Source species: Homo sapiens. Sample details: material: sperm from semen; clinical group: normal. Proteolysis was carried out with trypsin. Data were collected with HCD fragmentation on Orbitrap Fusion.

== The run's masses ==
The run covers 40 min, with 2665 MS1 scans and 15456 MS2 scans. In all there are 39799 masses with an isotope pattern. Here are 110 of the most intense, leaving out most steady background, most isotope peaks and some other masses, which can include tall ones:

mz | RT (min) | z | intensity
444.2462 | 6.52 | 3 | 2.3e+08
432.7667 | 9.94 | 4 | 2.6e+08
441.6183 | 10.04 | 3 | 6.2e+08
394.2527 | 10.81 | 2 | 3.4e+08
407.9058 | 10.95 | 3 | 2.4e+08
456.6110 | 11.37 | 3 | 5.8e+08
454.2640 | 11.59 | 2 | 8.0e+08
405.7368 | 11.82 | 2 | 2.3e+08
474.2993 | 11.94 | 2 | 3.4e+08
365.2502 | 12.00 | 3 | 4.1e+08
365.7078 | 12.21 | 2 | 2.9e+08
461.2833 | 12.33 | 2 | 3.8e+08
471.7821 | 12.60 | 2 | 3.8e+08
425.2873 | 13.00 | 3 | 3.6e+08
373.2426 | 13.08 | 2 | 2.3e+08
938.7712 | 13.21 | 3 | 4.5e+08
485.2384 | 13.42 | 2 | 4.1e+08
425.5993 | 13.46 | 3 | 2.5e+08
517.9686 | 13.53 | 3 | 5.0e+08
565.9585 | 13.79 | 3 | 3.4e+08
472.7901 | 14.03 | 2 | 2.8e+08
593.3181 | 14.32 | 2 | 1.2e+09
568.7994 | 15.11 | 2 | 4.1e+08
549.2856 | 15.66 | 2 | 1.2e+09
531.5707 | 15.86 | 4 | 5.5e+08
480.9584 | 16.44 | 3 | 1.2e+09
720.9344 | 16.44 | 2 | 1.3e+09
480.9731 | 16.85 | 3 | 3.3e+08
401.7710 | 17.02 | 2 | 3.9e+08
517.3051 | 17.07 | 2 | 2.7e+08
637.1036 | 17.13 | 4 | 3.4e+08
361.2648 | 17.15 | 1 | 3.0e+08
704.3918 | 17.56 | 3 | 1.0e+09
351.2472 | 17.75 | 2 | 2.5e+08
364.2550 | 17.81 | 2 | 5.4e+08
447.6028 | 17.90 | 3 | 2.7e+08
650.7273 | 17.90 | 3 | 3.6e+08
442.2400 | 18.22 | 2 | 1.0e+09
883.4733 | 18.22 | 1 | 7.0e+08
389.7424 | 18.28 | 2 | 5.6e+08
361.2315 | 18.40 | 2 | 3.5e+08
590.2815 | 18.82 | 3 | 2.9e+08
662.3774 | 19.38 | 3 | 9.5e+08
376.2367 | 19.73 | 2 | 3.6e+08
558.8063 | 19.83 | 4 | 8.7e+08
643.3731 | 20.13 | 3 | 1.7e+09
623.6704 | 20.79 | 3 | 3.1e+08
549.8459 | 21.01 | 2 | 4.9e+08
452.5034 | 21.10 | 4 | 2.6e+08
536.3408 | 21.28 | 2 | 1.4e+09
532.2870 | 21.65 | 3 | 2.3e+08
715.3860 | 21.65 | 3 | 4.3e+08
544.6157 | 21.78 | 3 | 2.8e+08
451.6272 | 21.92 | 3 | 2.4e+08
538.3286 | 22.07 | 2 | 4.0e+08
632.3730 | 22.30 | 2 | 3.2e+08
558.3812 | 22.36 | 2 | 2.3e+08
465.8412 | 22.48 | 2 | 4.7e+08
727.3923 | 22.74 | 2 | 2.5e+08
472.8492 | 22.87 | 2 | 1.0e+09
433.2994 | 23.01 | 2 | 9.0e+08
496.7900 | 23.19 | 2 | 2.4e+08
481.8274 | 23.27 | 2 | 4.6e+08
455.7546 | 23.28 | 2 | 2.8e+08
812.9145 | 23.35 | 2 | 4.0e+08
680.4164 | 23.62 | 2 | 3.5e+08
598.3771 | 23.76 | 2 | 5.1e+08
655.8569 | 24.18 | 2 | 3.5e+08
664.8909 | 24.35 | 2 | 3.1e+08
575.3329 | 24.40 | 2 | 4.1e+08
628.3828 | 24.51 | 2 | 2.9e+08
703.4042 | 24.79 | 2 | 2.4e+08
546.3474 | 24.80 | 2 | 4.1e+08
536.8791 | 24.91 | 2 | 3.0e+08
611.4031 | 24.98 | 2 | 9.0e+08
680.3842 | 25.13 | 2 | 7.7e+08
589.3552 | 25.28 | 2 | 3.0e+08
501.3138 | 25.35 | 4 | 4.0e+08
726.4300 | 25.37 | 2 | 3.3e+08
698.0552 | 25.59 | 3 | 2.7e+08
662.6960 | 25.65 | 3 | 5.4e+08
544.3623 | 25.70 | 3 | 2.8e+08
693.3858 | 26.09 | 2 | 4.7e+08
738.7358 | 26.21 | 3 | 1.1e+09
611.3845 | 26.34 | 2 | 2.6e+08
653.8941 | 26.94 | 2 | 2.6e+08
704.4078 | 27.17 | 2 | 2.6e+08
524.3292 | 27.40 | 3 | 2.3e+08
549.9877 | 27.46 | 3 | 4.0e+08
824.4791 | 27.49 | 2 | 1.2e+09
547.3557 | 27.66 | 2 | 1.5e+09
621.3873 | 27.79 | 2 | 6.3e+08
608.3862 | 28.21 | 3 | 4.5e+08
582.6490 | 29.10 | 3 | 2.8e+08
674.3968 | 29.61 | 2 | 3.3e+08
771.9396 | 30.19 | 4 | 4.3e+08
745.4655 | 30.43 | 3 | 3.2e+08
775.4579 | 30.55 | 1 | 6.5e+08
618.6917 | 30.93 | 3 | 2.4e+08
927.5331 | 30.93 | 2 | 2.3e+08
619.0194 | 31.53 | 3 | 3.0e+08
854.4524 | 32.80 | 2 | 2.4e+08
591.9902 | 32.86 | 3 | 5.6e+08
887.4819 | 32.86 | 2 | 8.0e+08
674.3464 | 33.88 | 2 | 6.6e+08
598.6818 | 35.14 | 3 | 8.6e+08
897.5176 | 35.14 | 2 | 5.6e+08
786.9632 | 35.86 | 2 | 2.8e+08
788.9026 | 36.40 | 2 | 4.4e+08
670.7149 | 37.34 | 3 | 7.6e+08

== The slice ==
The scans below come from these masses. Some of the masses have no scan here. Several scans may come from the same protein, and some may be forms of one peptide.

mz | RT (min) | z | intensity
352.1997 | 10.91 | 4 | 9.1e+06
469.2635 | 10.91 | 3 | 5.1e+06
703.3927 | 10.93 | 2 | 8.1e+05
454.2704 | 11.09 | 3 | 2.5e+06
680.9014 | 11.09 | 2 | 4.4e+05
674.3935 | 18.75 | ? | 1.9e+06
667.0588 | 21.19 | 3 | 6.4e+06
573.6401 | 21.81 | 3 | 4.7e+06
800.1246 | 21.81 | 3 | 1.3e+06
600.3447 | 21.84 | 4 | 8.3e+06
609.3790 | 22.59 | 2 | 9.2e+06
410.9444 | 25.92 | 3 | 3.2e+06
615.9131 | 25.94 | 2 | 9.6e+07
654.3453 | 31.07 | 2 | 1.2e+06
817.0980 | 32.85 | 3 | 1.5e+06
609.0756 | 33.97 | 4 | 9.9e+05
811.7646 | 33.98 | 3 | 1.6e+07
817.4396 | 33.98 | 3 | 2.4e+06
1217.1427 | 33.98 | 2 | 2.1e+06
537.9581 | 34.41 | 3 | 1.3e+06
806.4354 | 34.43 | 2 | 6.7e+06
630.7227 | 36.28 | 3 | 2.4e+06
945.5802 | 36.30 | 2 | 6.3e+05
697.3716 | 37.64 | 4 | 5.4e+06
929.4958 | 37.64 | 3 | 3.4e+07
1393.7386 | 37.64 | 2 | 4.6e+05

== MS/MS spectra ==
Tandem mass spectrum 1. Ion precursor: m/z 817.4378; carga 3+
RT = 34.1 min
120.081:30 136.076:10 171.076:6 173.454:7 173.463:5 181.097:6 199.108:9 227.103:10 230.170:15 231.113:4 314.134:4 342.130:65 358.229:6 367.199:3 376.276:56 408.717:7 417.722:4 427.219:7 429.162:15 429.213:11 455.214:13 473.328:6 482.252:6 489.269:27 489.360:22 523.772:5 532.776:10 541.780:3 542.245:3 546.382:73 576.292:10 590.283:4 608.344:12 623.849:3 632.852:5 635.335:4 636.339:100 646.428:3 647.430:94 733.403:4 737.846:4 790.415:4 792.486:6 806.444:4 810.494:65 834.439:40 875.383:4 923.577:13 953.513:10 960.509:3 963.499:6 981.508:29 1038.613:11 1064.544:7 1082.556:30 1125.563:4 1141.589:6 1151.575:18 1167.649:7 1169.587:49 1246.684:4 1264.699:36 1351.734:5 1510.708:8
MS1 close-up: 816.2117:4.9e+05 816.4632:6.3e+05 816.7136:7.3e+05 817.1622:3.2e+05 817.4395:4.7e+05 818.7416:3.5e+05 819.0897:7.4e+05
Annotated peaks:
y1: 376.276
y2: 489.360
y3: 546.382
y4: 647.430
y5: 810.494
y6: 923.577
y7: 1038.613
y8: 1167.649
b2: 358.229
b3: 489.269
b4: 636.339
b6: 834.439
b7: 981.508
b8: 1082.556
b9: 1169.587
y5-H2O: 792.486
b7-H2O: 963.499
b8-H2O: 1064.544
b9-H2O: 1151.575
a4: 608.344
a6: 806.444
a7: 953.513
a9: 1141.589
internal-PT-H2O: 181.097
internal-PT: 199.108
F immonium: 120.081
Y immonium: 136.076
intact tag: 230.170
Peptide: [TMT6plex]-GAMFPTFTSP[Oxidation]EDLYTGIK[TMT6plex] selected as M+1 - 90%

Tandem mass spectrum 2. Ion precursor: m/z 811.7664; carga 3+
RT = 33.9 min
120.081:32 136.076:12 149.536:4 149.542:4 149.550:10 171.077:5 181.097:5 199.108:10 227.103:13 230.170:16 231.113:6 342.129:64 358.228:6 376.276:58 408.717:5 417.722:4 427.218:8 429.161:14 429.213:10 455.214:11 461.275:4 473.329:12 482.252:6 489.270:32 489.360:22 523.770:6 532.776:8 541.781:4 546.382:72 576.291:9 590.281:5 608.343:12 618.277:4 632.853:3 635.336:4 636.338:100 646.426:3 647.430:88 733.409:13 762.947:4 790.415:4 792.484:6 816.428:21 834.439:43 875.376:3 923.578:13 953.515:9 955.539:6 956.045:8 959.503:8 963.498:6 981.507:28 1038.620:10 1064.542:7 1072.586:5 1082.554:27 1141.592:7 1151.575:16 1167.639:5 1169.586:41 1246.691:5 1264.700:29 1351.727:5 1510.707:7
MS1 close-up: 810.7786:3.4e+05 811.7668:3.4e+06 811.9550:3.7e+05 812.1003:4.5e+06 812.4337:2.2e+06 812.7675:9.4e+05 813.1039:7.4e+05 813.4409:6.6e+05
Annotated peaks:
y1: 376.276
y2: 489.360
y3: 546.382
y4: 647.430
y6: 923.578
y8: 1167.639
y9: 1264.700
y9(2+): 632.853
y10: 1351.727
b2: 358.228
b3: 489.270
b4: 636.338
b6: 834.439
b7: 981.507
b8: 1082.554
b9: 1169.586
b12: 1510.707
y5-H2O: 792.484
y9-H2O: 1246.691
b6-H2O: 816.428
b7-H2O: 963.498
b8-H2O: 1064.542
b9-H2O: 1151.575
a3: 461.275
a4: 608.343
a7: 953.515
a9: 1141.592
internal-PT-H2O: 181.097
internal-PT: 199.108
internal-PE: 227.103
internal-PED: 342.129
internal-SPED: 429.161
internal-PEDL: 455.214
internal-PEDLY: 618.277
F immonium: 120.081
Y immonium: 136.076
intact tag: 230.170
Peptide: [TMT6plex]-GAMFPTFTSPEDLYTGIK[TMT6plex] - 99%

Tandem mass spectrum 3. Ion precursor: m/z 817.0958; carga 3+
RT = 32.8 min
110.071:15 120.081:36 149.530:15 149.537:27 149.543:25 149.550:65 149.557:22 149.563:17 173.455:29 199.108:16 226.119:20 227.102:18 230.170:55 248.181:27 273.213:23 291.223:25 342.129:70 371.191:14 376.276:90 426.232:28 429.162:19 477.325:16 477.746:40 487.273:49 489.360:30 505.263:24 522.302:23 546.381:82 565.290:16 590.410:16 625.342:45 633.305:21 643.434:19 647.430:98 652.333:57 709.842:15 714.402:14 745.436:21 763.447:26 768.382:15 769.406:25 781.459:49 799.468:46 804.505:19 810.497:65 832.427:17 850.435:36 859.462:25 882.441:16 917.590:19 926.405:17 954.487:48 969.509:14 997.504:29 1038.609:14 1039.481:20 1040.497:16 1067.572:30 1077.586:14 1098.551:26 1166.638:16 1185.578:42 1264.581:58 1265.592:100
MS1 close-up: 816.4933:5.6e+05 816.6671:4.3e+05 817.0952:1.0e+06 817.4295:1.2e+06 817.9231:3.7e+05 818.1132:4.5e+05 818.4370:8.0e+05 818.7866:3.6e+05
Relative to scan 2, the neutral mass is about 15.99 Da heavier. Recurring here: that scan's y1, y2, y3 and y4. Moved by the same mass: scan 2's b3 to 505.263, b4 to 652.333, b6 to 850.435, b7 to 997.504, b8 to 1098.551.
Annotated peaks:
y1: 376.276
y2: 489.360
y3: 546.381
y4: 647.430
y5: 810.497
y7: 1038.609
b3: 505.263
b4: 652.333
b6: 850.435
b7: 997.504
b8: 1098.551
b9: 1185.578
b6-H2O: 832.427
a7: 969.509
internal-PED: 342.129
internal-SPED: 429.162
F immonium: 120.081
intact tag: 230.170
Peptide: [TMT6plex]-GAM[Oxidation]FPTFTSPEDLYTGIK[TMT6plex] - 99%

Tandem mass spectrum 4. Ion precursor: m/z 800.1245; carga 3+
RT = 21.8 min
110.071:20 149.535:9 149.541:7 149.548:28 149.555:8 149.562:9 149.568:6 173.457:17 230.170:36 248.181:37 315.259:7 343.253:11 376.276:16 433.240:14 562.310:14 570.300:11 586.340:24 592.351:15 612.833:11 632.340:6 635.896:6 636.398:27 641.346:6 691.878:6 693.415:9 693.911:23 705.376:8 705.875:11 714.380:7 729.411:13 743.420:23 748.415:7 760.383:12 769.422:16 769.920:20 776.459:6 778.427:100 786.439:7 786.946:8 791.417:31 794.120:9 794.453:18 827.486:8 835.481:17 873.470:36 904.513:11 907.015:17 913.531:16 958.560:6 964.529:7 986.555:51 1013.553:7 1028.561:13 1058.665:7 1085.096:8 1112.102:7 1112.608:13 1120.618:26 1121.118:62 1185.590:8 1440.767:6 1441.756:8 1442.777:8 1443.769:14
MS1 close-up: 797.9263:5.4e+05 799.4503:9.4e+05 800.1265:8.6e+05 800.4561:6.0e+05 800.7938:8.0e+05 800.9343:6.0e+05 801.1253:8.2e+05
Annotated peaks:
y1: 376.276
y3: 592.351
y4: 729.411
y6: 913.531
y7: 1028.561
y8(2+): 693.415
y10(2+): 786.439
y12(2+): 907.015
y13(2+): 964.529
b1: 343.253
b3: 586.340
b5: 827.486
b7: 1013.553
b9(2+): 743.420
b11(2+): 835.481
a1: 315.259
precursor-H2O(3+): 794.120
precursor-NH3(3+): 794.453
H immonium: 110.071
intact tag: 230.170
y10(2+) isotope: 786.946
Peptide: [TMT6plex]-LQDLQGEK[TMT6plex]DALHSEK[TMT6plex] - 99%

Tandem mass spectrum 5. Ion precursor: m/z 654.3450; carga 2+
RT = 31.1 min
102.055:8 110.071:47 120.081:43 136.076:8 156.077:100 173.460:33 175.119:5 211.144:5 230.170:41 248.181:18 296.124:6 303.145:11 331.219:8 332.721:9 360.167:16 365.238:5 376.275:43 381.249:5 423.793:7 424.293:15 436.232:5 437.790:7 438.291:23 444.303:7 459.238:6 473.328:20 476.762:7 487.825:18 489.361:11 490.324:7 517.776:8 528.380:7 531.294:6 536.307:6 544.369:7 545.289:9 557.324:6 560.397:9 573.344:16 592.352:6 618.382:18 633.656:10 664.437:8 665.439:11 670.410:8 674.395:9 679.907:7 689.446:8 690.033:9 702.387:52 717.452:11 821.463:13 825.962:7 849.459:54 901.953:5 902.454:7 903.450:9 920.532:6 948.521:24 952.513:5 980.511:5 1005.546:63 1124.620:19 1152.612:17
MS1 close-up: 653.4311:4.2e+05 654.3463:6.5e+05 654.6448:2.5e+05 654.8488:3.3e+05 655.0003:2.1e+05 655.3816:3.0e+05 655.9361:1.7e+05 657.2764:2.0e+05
Annotated peaks:
y1: 156.077
y2: 303.145
y3: 360.167
y4: 459.238
b1: 331.219
b2: 444.303
b3: 573.344
b4: 702.387
b5: 849.459
b6: 948.521
b7: 1005.546
b8: 1152.612
a4: 674.395
a5: 821.463
a6: 920.532
a8: 1124.620
E immonium: 102.055
H immonium: 110.071
F immonium: 120.081
intact tag: 230.170
Peptide: [TMT6plex]-TLEEFVGFH - 99%

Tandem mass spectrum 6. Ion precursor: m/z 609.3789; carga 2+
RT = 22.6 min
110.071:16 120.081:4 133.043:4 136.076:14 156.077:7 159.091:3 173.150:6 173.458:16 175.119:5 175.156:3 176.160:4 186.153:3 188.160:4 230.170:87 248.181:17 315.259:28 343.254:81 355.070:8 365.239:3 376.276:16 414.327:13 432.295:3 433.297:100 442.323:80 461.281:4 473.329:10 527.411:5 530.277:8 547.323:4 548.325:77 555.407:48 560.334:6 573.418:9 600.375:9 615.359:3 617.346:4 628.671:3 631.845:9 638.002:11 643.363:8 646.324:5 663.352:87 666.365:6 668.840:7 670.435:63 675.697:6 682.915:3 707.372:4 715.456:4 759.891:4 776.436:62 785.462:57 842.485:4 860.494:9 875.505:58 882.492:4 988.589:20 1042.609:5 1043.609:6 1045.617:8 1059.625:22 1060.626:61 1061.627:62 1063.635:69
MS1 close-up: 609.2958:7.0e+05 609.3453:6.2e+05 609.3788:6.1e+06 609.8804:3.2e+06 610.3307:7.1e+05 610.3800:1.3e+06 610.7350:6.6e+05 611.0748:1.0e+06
Annotated peaks:
y1: 376.276
y2: 433.297
y3: 548.325
y4: 663.352
y5: 776.436
y6: 875.505
b1: 343.254
b2: 442.323
b3: 555.407
b4: 670.435
b5: 785.462
b6: 842.485
y4-NH3: 646.324
a1: 315.259
a2: 414.327
a3: 527.411
precursor-H2O(2+): 600.375
intact tag: 230.170
Peptide: [TMT6plex]-LVIN[Deamidated]DGK[TMT6plex] - 99%

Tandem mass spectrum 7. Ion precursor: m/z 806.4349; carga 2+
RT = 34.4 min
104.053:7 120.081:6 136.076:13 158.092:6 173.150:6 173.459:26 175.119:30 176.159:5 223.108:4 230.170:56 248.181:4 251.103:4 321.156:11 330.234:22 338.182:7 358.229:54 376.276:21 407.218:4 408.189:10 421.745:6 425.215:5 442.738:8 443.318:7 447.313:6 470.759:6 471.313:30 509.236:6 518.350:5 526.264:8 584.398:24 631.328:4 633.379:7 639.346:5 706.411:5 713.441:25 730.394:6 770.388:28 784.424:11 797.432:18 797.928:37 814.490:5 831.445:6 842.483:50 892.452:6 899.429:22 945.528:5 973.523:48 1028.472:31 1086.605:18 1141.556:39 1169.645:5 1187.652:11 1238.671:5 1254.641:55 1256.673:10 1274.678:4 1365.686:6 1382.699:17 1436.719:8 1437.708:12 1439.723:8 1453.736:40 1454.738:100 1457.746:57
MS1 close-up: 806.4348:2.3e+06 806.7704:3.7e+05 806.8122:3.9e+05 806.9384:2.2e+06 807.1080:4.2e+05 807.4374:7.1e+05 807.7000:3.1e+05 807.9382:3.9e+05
Annotated peaks:
y1: 175.119
y2: 338.182
y3: 425.215
y4: 526.264
y5: 639.346
y6: 770.388
y7: 899.429
y8: 1028.472
y9: 1141.556
y10: 1254.641
b1: 358.229
b2: 471.313
b3: 584.398
b4: 713.441
b5: 842.483
b6: 973.523
b7: 1086.605
b8: 1187.652
b9: 1274.678
y1-NH3: 158.092
y2-NH3: 321.156
y3-NH3: 408.189
y4-NH3: 509.236
b8-H2O: 1169.645
b9-H2O: 1256.673
a1: 330.234
a2: 443.318
a5: 814.490
a6: 945.528
precursor-H2O(2+): 797.432
precursor-NH3(2+): 797.928
internal-SY-CO: 223.108
internal-SY: 251.103
M immonium: 104.053
Y immonium: 136.076
intact tag: 230.170
Peptide: [TMT6plex]-QLLEEMLTSYR - 99%

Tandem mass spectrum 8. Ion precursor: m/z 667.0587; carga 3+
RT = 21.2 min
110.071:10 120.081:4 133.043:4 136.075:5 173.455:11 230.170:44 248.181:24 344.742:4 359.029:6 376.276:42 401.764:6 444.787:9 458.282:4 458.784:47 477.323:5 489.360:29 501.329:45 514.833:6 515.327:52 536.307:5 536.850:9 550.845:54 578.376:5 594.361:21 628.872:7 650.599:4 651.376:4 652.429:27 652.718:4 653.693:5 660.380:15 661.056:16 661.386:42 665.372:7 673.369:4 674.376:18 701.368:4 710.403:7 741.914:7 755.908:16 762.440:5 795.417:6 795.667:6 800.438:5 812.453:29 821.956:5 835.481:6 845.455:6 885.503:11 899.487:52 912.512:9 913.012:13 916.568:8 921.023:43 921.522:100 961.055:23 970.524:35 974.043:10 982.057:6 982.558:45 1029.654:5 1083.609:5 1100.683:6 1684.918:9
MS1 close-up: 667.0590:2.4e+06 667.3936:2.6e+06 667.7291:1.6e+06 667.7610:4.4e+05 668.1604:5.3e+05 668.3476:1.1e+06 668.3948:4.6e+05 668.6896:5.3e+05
Annotated peaks:
y1: 376.276
y2: 489.360
y3: 652.429
y4: 812.453
y5: 899.487
y6: 970.524
y7: 1083.609
b2(2+): 344.742
b3(2+): 401.764
b4: 916.568
b4(2+): 458.784
b5: 1029.654
b5(2+): 515.327
b6: 1100.683
b6(2+): 550.845
b7(2+): 594.361
b8(2+): 674.376
b9(2+): 755.908
b8-H2O(2+): 665.372
precursor-H2O(3+): 661.056
precursor-NH3(3+): 661.386
C(cam) immonium: 133.043
Y immonium: 136.075
intact tag: 230.170
Peptide: [TMT6plex]-TK[TMT6plex]NNLASC[Carbamidomethyl]YLK[TMT6plex] - 99%

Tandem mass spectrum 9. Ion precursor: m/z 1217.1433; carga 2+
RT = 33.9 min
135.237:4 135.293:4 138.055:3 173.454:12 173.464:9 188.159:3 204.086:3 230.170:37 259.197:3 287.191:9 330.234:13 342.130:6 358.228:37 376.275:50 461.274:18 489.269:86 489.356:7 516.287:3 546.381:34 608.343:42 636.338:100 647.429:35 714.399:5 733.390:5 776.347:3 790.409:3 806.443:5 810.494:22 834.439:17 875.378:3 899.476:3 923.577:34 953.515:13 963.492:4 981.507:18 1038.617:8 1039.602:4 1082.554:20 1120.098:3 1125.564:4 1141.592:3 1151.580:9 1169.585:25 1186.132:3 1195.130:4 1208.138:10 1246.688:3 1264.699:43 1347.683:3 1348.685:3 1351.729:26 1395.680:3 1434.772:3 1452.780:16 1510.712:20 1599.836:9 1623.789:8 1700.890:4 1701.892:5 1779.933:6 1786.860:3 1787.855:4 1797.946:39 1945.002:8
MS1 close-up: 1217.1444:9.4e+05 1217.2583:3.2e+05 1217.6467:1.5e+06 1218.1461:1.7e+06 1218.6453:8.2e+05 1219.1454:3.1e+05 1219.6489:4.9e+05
Same neutral mass as scan 2, at another charge and at about the same time. Recurring here: that scan's b12, y1, y2, y3, y4, y6, y9 and y10.
Annotated peaks:
y1: 376.275
y2: 489.356
y3: 546.381
y4: 647.429
y5: 810.494
y6: 923.577
y9: 1264.699
y10: 1351.729
y11: 1452.780
y12: 1599.836
y13: 1700.890
y14: 1797.946
y14(2+): 899.476
y15: 1945.002
b1: 287.191
b2: 358.228
b3: 489.269
b4: 636.338
b5: 733.390
b6: 834.439
b7: 981.507
b8: 1082.554
b9: 1169.585
b11: 1395.680
b12: 1510.712
b13: 1623.789
b14: 1786.860
y9-H2O: 1246.688
y11-H2O: 1434.772
y14-H2O: 1779.933
b7-H2O: 963.492
b9-H2O: 1151.580
a1: 259.197
a2: 330.234
a3: 461.274
a4: 608.343
a6: 806.443
a7: 953.515
a9: 1141.592
precursor-H2O(2+): 1208.138
internal-PED: 342.130
intact tag: 230.170
y13 isotope: 1701.892
b14 isotope: 1787.855
Peptide: [TMT6plex]-GAMFPTFTSPEDLYTGIK[TMT6plex] - 99%

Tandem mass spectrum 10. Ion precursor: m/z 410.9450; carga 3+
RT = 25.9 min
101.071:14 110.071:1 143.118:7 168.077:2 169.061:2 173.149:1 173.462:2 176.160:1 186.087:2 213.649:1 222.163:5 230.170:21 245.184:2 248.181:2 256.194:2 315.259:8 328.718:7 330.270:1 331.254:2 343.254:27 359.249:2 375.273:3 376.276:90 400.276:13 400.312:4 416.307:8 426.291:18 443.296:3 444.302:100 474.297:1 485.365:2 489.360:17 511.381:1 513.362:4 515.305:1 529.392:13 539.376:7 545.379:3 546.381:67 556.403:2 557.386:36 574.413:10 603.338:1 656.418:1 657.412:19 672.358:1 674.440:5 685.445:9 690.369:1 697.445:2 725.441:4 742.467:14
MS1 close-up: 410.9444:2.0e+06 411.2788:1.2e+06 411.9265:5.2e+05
Annotated peaks:
y1: 376.276
y2: 489.360
y2(2+): 245.184
y3: 546.381
y4: 674.440
b1: 343.254
b2: 444.302
b3: 557.386
b4: 685.445
b5: 742.467
y1-NH3: 359.249
y4-NH3: 657.412
b2-H2O: 426.291
b3-H2O: 539.376
b5-NH3: 725.441
a1: 315.259
a2: 416.307
a3: 529.392
internal-QG: 186.087
Q immonium: 101.071
intact tag: 230.170
Peptide: [TMT6plex]-LTIQGLK[TMT6plex] - 70%; [TMT6plex]-LTLQGLK[TMT6plex] - 25%
These differ only by I and L, which have the same mass.

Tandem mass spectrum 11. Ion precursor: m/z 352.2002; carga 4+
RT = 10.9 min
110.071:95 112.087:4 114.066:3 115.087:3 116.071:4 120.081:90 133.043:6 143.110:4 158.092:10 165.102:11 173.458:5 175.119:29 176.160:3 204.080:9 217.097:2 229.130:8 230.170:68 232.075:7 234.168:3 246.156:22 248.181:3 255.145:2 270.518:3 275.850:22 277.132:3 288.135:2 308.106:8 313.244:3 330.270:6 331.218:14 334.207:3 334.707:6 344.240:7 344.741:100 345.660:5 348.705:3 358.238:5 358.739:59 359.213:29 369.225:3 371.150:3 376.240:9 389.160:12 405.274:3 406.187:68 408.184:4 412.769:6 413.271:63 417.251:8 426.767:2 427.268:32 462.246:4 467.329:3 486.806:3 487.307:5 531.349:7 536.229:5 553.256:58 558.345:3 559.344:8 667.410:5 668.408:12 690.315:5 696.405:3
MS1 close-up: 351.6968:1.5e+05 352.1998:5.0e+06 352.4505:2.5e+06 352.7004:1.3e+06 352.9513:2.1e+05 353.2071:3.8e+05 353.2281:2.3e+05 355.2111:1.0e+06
Annotated peaks:
y1: 175.119
y2: 246.156
y3: 406.187
y4: 553.256
y4(2+): 277.132
y5: 690.315
y5(2+): 345.660
b1: 359.213
b2(2+): 358.739
b3(2+): 427.268
b4(3+): 334.207
y1-NH3: 158.092
y2-NH3: 229.130
y3-NH3: 389.160
y4-NH3: 536.229
a1: 331.218
internal-C[Carbamidomethyl]A-CO: 204.080
internal-C[Carbamidomethyl]A: 232.075
internal-FC[Carbamidomethyl]: 308.106
H immonium: 110.071
R-NH3 immonium: 112.087
F immonium: 120.081
C(cam) immonium: 133.043
intact tag: 230.170
Peptide: [TMT6plex]-EK[TMT6plex]HFC[Carbamidomethyl]AR - 99%

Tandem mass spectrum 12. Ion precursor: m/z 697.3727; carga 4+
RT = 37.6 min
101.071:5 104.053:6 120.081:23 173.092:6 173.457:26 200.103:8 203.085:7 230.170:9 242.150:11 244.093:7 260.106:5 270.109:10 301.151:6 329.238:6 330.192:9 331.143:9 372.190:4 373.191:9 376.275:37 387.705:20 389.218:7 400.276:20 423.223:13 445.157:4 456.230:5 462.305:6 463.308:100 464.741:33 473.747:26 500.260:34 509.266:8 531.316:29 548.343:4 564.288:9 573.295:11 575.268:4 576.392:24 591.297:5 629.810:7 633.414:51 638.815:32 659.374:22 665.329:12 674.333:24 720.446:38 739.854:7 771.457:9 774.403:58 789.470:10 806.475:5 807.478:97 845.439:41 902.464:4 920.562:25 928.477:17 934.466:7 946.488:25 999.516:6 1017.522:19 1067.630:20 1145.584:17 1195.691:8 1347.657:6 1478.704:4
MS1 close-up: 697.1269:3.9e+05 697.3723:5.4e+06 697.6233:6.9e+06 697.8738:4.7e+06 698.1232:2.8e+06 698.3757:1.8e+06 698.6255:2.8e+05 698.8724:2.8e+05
Annotated peaks:
y1: 376.275
y2: 463.308
y3: 576.392
y4: 633.414
y5: 720.446
y6: 807.478
y7: 920.562
y8: 1067.630
y9: 1195.691
b1: 329.238
b2: 400.276
b3: 531.316
b4: 659.374
b5: 774.403
b6: 845.439
b7: 946.488
b8: 1017.522
b9: 1145.584
b11: 1347.657
b12: 1478.704
y6-H2O: 789.470
b7-H2O: 928.477
b8-H2O: 999.516
internal-AT: 173.092
internal-AQ: 200.103
internal-AM: 203.085
internal-LQ: 242.150
internal-QD: 244.093
internal-MQ: 260.106
internal-TAQ: 301.151
internal-AMQ: 331.143
internal-ATAQ: 372.190
internal-MLQ: 373.191
internal-LQF: 389.218
Q immonium: 101.071
M immonium: 104.053
F immonium: 120.081
intact tag: 230.170
Peptide: [TMT6plex]-VAMQDATAQMAMLQFISSGLSK[TMT6plex] - 99%

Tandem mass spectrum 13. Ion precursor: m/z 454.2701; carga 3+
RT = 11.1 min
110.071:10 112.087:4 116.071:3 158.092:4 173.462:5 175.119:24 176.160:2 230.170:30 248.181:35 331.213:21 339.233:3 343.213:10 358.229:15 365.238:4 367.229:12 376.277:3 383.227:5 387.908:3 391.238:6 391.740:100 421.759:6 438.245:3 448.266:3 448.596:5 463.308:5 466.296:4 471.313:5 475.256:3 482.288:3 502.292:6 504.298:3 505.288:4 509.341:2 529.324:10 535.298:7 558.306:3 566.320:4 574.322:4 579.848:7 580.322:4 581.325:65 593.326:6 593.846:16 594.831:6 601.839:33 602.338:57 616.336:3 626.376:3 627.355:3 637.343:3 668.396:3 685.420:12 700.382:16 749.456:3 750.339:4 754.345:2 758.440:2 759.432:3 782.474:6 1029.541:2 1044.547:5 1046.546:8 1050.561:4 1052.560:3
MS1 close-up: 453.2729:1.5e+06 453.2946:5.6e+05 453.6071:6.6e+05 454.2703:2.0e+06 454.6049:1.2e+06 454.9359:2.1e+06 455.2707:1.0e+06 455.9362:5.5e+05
Annotated peaks:
y1: 175.119
y3(2+): 331.213
y6(2+): 502.292
b1: 358.229
b2: 471.313
b4: 700.382
b5(2+): 529.324
b6(2+): 593.846
y1-NH3: 158.092
y4-H2O: 758.440
precursor-H2O(3+): 448.266
precursor-NH3(3+): 448.596
R-NH3 immonium: 112.087
intact tag: 230.170
Peptide: [TMT6plex]-QINDK[TMT6plex]ER - 98%

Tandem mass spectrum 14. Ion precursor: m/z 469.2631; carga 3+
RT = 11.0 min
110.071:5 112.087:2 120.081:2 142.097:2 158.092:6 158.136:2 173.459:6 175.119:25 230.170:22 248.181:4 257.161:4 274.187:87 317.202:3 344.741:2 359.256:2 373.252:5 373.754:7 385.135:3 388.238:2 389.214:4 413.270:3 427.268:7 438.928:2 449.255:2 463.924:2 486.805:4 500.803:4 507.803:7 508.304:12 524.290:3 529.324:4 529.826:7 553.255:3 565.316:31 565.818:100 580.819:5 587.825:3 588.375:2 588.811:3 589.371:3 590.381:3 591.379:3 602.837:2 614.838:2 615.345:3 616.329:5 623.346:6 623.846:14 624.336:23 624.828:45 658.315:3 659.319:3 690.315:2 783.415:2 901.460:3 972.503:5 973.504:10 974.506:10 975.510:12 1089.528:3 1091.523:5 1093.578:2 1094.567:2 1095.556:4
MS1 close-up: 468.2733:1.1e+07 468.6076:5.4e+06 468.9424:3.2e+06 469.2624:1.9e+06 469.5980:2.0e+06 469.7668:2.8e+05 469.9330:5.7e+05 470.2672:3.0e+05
Same neutral mass as scan 11, at another charge and at about the same time. Recurring here: scan 11's b3(2+), y1, y4 and y5.
Annotated peaks:
y1: 175.119
y4: 553.255
y5: 690.315
y6(2+): 524.290
b3(2+): 427.268
b4(2+): 500.803
b5(2+): 580.819
y1-NH3: 158.092
H immonium: 110.071
R-NH3 immonium: 112.087
F immonium: 120.081
intact tag: 230.170
Peptide: [TMT6plex]-EK[TMT6plex]HFC[Carbamidomethyl]AR - 90%

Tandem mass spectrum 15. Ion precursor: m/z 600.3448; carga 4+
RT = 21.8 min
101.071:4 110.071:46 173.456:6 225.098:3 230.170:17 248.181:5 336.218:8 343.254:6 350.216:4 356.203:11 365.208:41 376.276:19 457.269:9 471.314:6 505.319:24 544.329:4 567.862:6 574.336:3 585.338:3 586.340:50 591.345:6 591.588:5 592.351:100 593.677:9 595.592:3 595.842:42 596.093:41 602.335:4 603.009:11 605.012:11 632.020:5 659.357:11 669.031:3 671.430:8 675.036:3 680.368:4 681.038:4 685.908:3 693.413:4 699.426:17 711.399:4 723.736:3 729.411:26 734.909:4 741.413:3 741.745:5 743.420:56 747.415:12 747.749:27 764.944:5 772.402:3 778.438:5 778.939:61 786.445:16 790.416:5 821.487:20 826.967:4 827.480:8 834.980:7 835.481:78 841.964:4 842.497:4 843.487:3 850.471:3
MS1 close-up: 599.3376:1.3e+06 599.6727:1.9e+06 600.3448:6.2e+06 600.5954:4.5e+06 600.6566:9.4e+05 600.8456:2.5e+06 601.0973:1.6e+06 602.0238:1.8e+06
Same neutral mass as scan 4, at another charge and at about the same time. The peaks in common include that scan's b5, b9(2+), b11(2+), y1, y3, y4, y8(2+) and y10(2+).
Annotated peaks:
y1: 376.276
y2: 505.319
y3: 592.351
y4: 729.411
y4(2+): 365.208
y5: 842.497
y6(2+): 457.269
y8(2+): 693.413
y10(2+): 786.445
y11(2+): 850.471
y12(3+): 605.012
b1: 343.254
b2: 471.314
b3: 586.340
b4: 699.426
b5: 827.480
b8(2+): 685.908
b9(2+): 743.420
b10(2+): 778.939
b11(2+): 835.481
b12(3+): 603.009
b13(3+): 632.020
b14(3+): 675.036
y3-H2O: 574.336
y4-H2O: 711.399
y4-H2O(2+): 356.203
y11-NH3(2+): 841.964
b9-NH3(2+): 734.909
b11-NH3(2+): 826.967
a4: 671.430
precursor-H2O(4+): 595.842
precursor-NH3(4+): 596.093
internal-HS: 225.098
internal-GEK[TMT6plex]: 544.329
internal-EK[TMT6plex]D: 602.335
internal-GEK[TMT6plex]D: 659.357
Q immonium: 101.071
H immonium: 110.071
intact tag: 230.170
Peptide: [TMT6plex]-LQDLQGEK[TMT6plex]DALHSEK[TMT6plex] - 99%

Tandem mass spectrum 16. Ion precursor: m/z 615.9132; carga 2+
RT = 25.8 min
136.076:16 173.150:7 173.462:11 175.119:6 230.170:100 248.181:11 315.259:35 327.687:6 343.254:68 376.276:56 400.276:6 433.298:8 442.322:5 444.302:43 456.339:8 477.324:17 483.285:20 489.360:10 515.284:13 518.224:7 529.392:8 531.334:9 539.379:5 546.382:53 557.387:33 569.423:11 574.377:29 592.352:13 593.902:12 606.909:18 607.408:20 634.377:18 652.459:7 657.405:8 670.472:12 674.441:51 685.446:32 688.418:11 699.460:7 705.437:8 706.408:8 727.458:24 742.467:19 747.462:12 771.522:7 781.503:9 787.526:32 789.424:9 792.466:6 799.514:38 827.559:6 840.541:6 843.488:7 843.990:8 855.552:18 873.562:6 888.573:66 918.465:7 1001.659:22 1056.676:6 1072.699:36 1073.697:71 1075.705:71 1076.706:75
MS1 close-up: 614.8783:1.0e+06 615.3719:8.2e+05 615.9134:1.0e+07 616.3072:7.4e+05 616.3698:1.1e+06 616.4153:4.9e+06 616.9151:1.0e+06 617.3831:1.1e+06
Annotated peaks:
y1: 376.276
y2: 489.360
y3: 546.382
y4: 674.441
y5: 787.526
y6: 888.573
b1: 343.254
b2: 444.302
b3: 557.387
b4: 685.446
b5: 742.467
b6: 855.552
b3-H2O: 539.379
a1: 315.259
a3: 529.392
a6: 827.559
precursor-H2O(2+): 606.909
intact tag: 230.170
precursor-H2O(2+) isotope: 607.408
Peptide: [TMT6plex]-LTIQGLK[TMT6plex] - 70%; [TMT6plex]-LTLQGLK[TMT6plex] - 25%
These differ only by I and L, which have the same mass.

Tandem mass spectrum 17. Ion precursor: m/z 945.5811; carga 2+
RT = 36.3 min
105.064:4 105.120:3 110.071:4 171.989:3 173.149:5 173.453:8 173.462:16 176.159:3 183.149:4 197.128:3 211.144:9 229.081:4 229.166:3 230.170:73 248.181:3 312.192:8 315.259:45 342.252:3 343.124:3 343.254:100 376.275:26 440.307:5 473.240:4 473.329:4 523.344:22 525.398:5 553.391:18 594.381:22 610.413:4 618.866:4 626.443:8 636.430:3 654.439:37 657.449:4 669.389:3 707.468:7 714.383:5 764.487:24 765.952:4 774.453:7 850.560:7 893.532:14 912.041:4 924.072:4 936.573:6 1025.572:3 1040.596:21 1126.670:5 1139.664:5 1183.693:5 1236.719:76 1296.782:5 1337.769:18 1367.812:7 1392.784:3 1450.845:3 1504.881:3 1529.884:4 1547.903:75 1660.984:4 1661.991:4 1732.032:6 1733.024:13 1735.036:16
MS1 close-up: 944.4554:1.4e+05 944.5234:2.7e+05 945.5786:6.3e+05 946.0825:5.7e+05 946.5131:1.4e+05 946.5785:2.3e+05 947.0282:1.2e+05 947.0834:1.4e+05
Annotated peaks:
y1: 376.275
y2: 523.344
y3: 594.381
y4: 707.468
y5: 764.487
y6: 893.532
y7: 1040.596
y8: 1139.664
y9: 1236.719
y9(2+): 618.866
y10: 1337.769
y10(2+): 669.389
y11: 1450.845
y12: 1547.903
y12(2+): 774.453
b1: 343.254
b2: 440.307
b3: 553.391
b4: 654.439
b6: 850.560
b8: 1126.670
b9: 1183.693
b10: 1296.782
b11: 1367.812
y12-H2O: 1529.884
b4-H2O: 636.430
a1: 315.259
a3: 525.398
a4: 626.443
precursor-H2O(2+): 936.573
internal-PL-CO: 183.149
internal-PV: 197.128
internal-PL: 211.144
internal-PLT: 312.192
internal-PVFE: 473.240
intact tag: 230.170
Peptide: [TMT6plex]-LPLTPVFEGLAFK[TMT6plex] - 99%

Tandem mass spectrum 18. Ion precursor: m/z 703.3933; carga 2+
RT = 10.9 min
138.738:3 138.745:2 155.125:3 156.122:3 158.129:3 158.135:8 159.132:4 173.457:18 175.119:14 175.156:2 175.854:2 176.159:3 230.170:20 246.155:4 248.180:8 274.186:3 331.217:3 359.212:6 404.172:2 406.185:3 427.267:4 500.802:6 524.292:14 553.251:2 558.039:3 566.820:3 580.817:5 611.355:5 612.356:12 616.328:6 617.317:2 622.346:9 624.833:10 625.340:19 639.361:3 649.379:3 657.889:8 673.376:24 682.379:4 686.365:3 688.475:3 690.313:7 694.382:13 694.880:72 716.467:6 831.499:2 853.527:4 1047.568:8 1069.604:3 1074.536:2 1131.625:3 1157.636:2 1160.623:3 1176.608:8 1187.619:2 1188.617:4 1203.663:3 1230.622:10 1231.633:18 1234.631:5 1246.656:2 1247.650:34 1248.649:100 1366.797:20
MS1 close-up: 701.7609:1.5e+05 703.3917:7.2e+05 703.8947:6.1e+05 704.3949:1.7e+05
Same neutral mass as scan 11, at another charge and at about the same time. Shared peaks include scan 11's b1, y1, y2, y3, y4 and y5.
Annotated peaks:
y1: 175.119
y2: 246.155
y3: 406.185
y4: 553.251
y5: 690.313
y6: 1047.568
y6(2+): 524.292
b1: 359.212
b2: 716.467
b3: 853.527
b4(2+): 500.802
b5: 1160.623
b5(2+): 580.817
b6(2+): 616.328
a1: 331.217
a2: 688.475
precursor-H2O(2+): 694.382
precursor-NH3(2+): 694.880
intact tag: 230.170
Peptide: [TMT6plex]-EK[TMT6plex]HFC[Carbamidomethyl]AR - 99%

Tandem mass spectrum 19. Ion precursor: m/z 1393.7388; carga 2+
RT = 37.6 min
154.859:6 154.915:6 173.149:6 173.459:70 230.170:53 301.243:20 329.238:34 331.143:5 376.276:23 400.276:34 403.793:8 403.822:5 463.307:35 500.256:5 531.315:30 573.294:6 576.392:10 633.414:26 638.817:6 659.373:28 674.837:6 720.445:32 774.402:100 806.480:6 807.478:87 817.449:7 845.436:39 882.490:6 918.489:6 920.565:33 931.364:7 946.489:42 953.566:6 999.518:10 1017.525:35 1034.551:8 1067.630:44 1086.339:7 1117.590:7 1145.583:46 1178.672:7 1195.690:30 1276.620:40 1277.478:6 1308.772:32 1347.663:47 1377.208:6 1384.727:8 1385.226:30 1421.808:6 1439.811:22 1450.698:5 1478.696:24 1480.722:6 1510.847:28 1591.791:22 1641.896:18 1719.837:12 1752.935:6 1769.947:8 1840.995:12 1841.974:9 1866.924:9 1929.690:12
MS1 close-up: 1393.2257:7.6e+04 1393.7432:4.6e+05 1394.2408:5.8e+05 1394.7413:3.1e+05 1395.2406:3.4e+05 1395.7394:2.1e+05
Same neutral mass as scan 12, at another charge and at about the same time. Shared peaks include scan 12's y2, y3, y4, y5, y6, y7, y8 and y9.
Annotated peaks:
y1: 376.276
y2: 463.307
y3: 576.392
y4: 633.414
y5: 720.445
y6: 807.478
y7: 920.565
y8: 1067.630
y9: 1195.690
y10: 1308.772
y11: 1439.811
y12: 1510.847
y13: 1641.896
y14: 1769.947
y15: 1840.995
b1: 329.238
b2: 400.276
b3: 531.315
b4: 659.373
b5: 774.402
b6: 845.436
b7: 946.489
b8: 1017.525
b9: 1145.583
b10: 1276.620
b11: 1347.663
b12: 1478.696
b13: 1591.791
b14: 1719.837
b15: 1866.924
y9-NH3: 1178.672
y11-H2O: 1421.808
y14-NH3: 1752.935
b8-H2O: 999.518
a1: 301.243
a6: 817.449
a7: 918.489
a9: 1117.590
a12: 1450.698
precursor-H2O(2+): 1384.727
precursor-NH3(2+): 1385.226
internal-AMQ: 331.143
intact tag: 230.170
Peptide: [TMT6plex]-VAMQDATAQMAMLQFISSGLSK[TMT6plex] - 99%

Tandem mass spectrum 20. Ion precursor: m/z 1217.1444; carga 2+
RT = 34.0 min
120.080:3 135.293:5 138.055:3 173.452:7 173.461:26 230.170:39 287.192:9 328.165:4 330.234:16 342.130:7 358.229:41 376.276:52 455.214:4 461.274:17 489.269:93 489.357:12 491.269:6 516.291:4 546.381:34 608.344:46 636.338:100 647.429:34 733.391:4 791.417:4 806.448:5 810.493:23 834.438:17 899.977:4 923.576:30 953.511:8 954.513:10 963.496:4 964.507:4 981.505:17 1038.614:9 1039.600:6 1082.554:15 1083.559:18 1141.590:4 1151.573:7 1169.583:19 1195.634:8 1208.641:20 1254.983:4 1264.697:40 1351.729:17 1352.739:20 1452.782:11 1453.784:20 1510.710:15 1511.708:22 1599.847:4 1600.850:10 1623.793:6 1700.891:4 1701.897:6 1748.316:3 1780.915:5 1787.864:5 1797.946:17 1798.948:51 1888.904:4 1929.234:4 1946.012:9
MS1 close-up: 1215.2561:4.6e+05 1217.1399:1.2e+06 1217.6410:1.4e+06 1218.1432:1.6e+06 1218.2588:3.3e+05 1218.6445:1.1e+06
Same precursor as scan 9 and at about the same time. The peaks in common include scan 9's y5, y6, y9, y10, y11, y12, y13 and y14.
Annotated peaks:
y1: 376.276
y2: 489.357
y3: 546.381
y4: 647.429
y5: 810.493
y6: 923.576
y9: 1264.697
y10: 1351.729
y11: 1452.782
y12: 1599.847
y13: 1700.891
y14: 1797.946
b1: 287.192
b2: 358.229
b3: 489.269
b4: 636.338
b5: 733.391
b6: 834.438
b7: 981.505
b8: 1082.554
b9: 1169.583
b12: 1510.710
b13: 1623.793
y12-H2O(2+): 791.417
y14-NH3: 1780.915
y15-NH3(2+): 964.507
b7-H2O: 963.496
b9-H2O: 1151.573
a2: 330.234
a3: 461.274
a4: 608.344
a6: 806.448
a7: 953.511
a9: 1141.590
internal-PED: 342.130
internal-PEDL: 455.214
F immonium: 120.080
intact tag: 230.170
a7 isotope: 954.513
b8 isotope: 1083.559
y10 isotope: 1352.739
b12 isotope: 1511.708
y13 isotope: 1701.897
Peptide: [TMT6plex]-GAMFPTFTSPEDLYTGIK[TMT6plex] - 99%

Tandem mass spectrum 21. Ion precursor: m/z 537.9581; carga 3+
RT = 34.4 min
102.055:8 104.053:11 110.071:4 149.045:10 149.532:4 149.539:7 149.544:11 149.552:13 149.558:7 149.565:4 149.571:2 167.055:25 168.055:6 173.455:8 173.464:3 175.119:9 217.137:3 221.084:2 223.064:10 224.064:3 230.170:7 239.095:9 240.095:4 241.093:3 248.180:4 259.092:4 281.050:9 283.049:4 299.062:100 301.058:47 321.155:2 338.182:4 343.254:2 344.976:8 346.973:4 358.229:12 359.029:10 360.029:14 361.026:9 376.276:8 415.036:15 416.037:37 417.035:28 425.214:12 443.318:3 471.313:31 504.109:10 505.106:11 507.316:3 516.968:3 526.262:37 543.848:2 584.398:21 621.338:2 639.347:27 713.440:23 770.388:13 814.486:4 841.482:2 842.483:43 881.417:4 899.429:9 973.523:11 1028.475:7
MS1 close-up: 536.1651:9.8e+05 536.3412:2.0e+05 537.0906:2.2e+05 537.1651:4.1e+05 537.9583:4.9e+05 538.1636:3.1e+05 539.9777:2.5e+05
The same neutral mass as scan 7, at another charge and at about the same time. The peaks in common include that scan's y1, y2, y3, y4, y5, y6, y7 and y8.
Annotated peaks:
y1: 175.119
y2: 338.182
y3: 425.214
y4: 526.262
y5: 639.347
y6: 770.388
y7: 899.429
y8: 1028.475
b1: 358.229
b2: 471.313
b3: 584.398
b4: 713.440
b5: 842.483
b6: 973.523
y2-NH3: 321.155
y5-H2O: 621.338
y7-H2O: 881.417
a2: 443.318
a5: 814.486
E immonium: 102.055
M immonium: 104.053
intact tag: 230.170
Peptide: [TMT6plex]-QLLEEMLTSYR - 99%

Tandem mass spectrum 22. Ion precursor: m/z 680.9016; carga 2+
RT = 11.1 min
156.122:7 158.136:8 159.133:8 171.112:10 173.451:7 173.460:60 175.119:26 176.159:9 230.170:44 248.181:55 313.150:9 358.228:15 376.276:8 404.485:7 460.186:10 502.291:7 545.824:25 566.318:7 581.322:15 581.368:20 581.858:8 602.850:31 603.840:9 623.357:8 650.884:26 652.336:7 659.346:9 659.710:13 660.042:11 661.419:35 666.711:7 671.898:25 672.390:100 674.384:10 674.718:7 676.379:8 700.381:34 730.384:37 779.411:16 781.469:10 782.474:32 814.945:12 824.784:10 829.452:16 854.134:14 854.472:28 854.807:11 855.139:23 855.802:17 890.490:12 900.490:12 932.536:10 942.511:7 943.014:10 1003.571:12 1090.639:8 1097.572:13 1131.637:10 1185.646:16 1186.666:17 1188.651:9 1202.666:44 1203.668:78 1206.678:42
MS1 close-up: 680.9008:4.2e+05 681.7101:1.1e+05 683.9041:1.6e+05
Same neutral mass as scan 13, in a different charge state and at about the same time. The peaks in common include scan 13's b1, b4, y1 and y6(2+).
Annotated peaks:
y1: 175.119
y3: 661.419
y5: 890.490
y6: 1003.571
y6(2+): 502.291
b1: 358.228
b4: 700.381
precursor-H2O(2+): 671.898
precursor-NH3(2+): 672.390
intact tag: 230.170
Peptide: [TMT6plex]-QINDK[TMT6plex]ER - 85%

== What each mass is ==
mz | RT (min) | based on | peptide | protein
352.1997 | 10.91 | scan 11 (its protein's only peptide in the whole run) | [TMT6plex]-EK[TMT6plex]HFC[Carbamidomethyl]AR | GALM (rests on one peptide)
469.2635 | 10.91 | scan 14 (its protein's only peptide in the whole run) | [TMT6plex]-EK[TMT6plex]HFC[Carbamidomethyl]AR | GALM (rests on one peptide)
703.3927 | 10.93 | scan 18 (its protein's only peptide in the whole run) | [TMT6plex]-EK[TMT6plex]HFC[Carbamidomethyl]AR | GALM (rests on one peptide)
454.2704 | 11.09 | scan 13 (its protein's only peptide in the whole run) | [TMT6plex]-QINDK[TMT6plex]ER | CIAO2A (rests on one peptide)
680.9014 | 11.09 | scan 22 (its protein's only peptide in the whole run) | [TMT6plex]-QINDK[TMT6plex]ER | CIAO2A (rests on one peptide)
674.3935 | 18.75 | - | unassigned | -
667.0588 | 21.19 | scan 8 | [TMT6plex]-TK[TMT6plex]NNLASC[Carbamidomethyl]YLK[TMT6plex] | KLC2 (or a close relative)
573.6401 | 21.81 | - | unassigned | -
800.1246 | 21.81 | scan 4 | [TMT6plex]-LQDLQGEK[TMT6plex]DALHSEK[TMT6plex] | DIAPH1
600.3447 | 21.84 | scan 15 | [TMT6plex]-LQDLQGEK[TMT6plex]DALHSEK[TMT6plex] | DIAPH1
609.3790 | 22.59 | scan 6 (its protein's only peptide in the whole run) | [TMT6plex]-LVIN[Deamidated]DGK[TMT6plex] | HINT2 (rests on one peptide)
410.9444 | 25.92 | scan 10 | [TMT6plex]-LTIQGLK[TMT6plex] (I or L uncertain) | ACO2 (or a close relative)
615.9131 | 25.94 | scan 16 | [TMT6plex]-LTIQGLK[TMT6plex] (I or L uncertain) | ACO2 (or a close relative)
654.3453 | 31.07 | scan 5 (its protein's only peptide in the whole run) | [TMT6plex]-TLEEFVGFH | FEM1B (rests on one peptide)
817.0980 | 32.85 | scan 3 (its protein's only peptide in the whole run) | [TMT6plex]-GAM[Oxidation]FPTFTSPEDLYTGIK[TMT6plex] | SPMIP4 (rests on one peptide)
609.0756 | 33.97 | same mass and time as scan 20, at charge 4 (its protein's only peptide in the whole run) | [TMT6plex]-GAMFPTFTSPEDLYTGIK[TMT6plex] | SPMIP4 (rests on one peptide)
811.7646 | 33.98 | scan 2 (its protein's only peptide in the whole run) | [TMT6plex]-GAMFPTFTSPEDLYTGIK[TMT6plex] | SPMIP4 (rests on one peptide)
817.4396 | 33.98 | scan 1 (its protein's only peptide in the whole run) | [TMT6plex]-GAMFPTFTSP[Oxidation]EDLYTGIK[TMT6plex] selected as M+1 | SPMIP4 (rests on one peptide)
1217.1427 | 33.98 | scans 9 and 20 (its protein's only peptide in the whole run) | [TMT6plex]-GAMFPTFTSPEDLYTGIK[TMT6plex] | SPMIP4 (rests on one peptide)
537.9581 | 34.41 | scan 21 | [TMT6plex]-QLLEEMLTSYR | PPM1B
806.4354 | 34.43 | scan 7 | [TMT6plex]-QLLEEMLTSYR | PPM1B
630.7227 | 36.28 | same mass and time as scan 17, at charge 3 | [TMT6plex]-LPLTPVFEGLAFK[TMT6plex] | NUP160
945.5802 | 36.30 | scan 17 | [TMT6plex]-LPLTPVFEGLAFK[TMT6plex] | NUP160
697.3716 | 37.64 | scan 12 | [TMT6plex]-VAMQDATAQMAMLQFISSGLSK[TMT6plex] | ACO2
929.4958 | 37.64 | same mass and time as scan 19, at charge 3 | [TMT6plex]-VAMQDATAQMAMLQFISSGLSK[TMT6plex] | ACO2
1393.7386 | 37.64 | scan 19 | [TMT6plex]-VAMQDATAQMAMLQFISSGLSK[TMT6plex] | ACO2

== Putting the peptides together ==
- Scans 10, 12, 16 and 19: 2 peptides of Aconitate hydratase, mitochondrial (ACO2, Q99798). These scans cover residues 96-117 and 724-730 of its 780 residues. 1 of the peptides could also come from a close relative.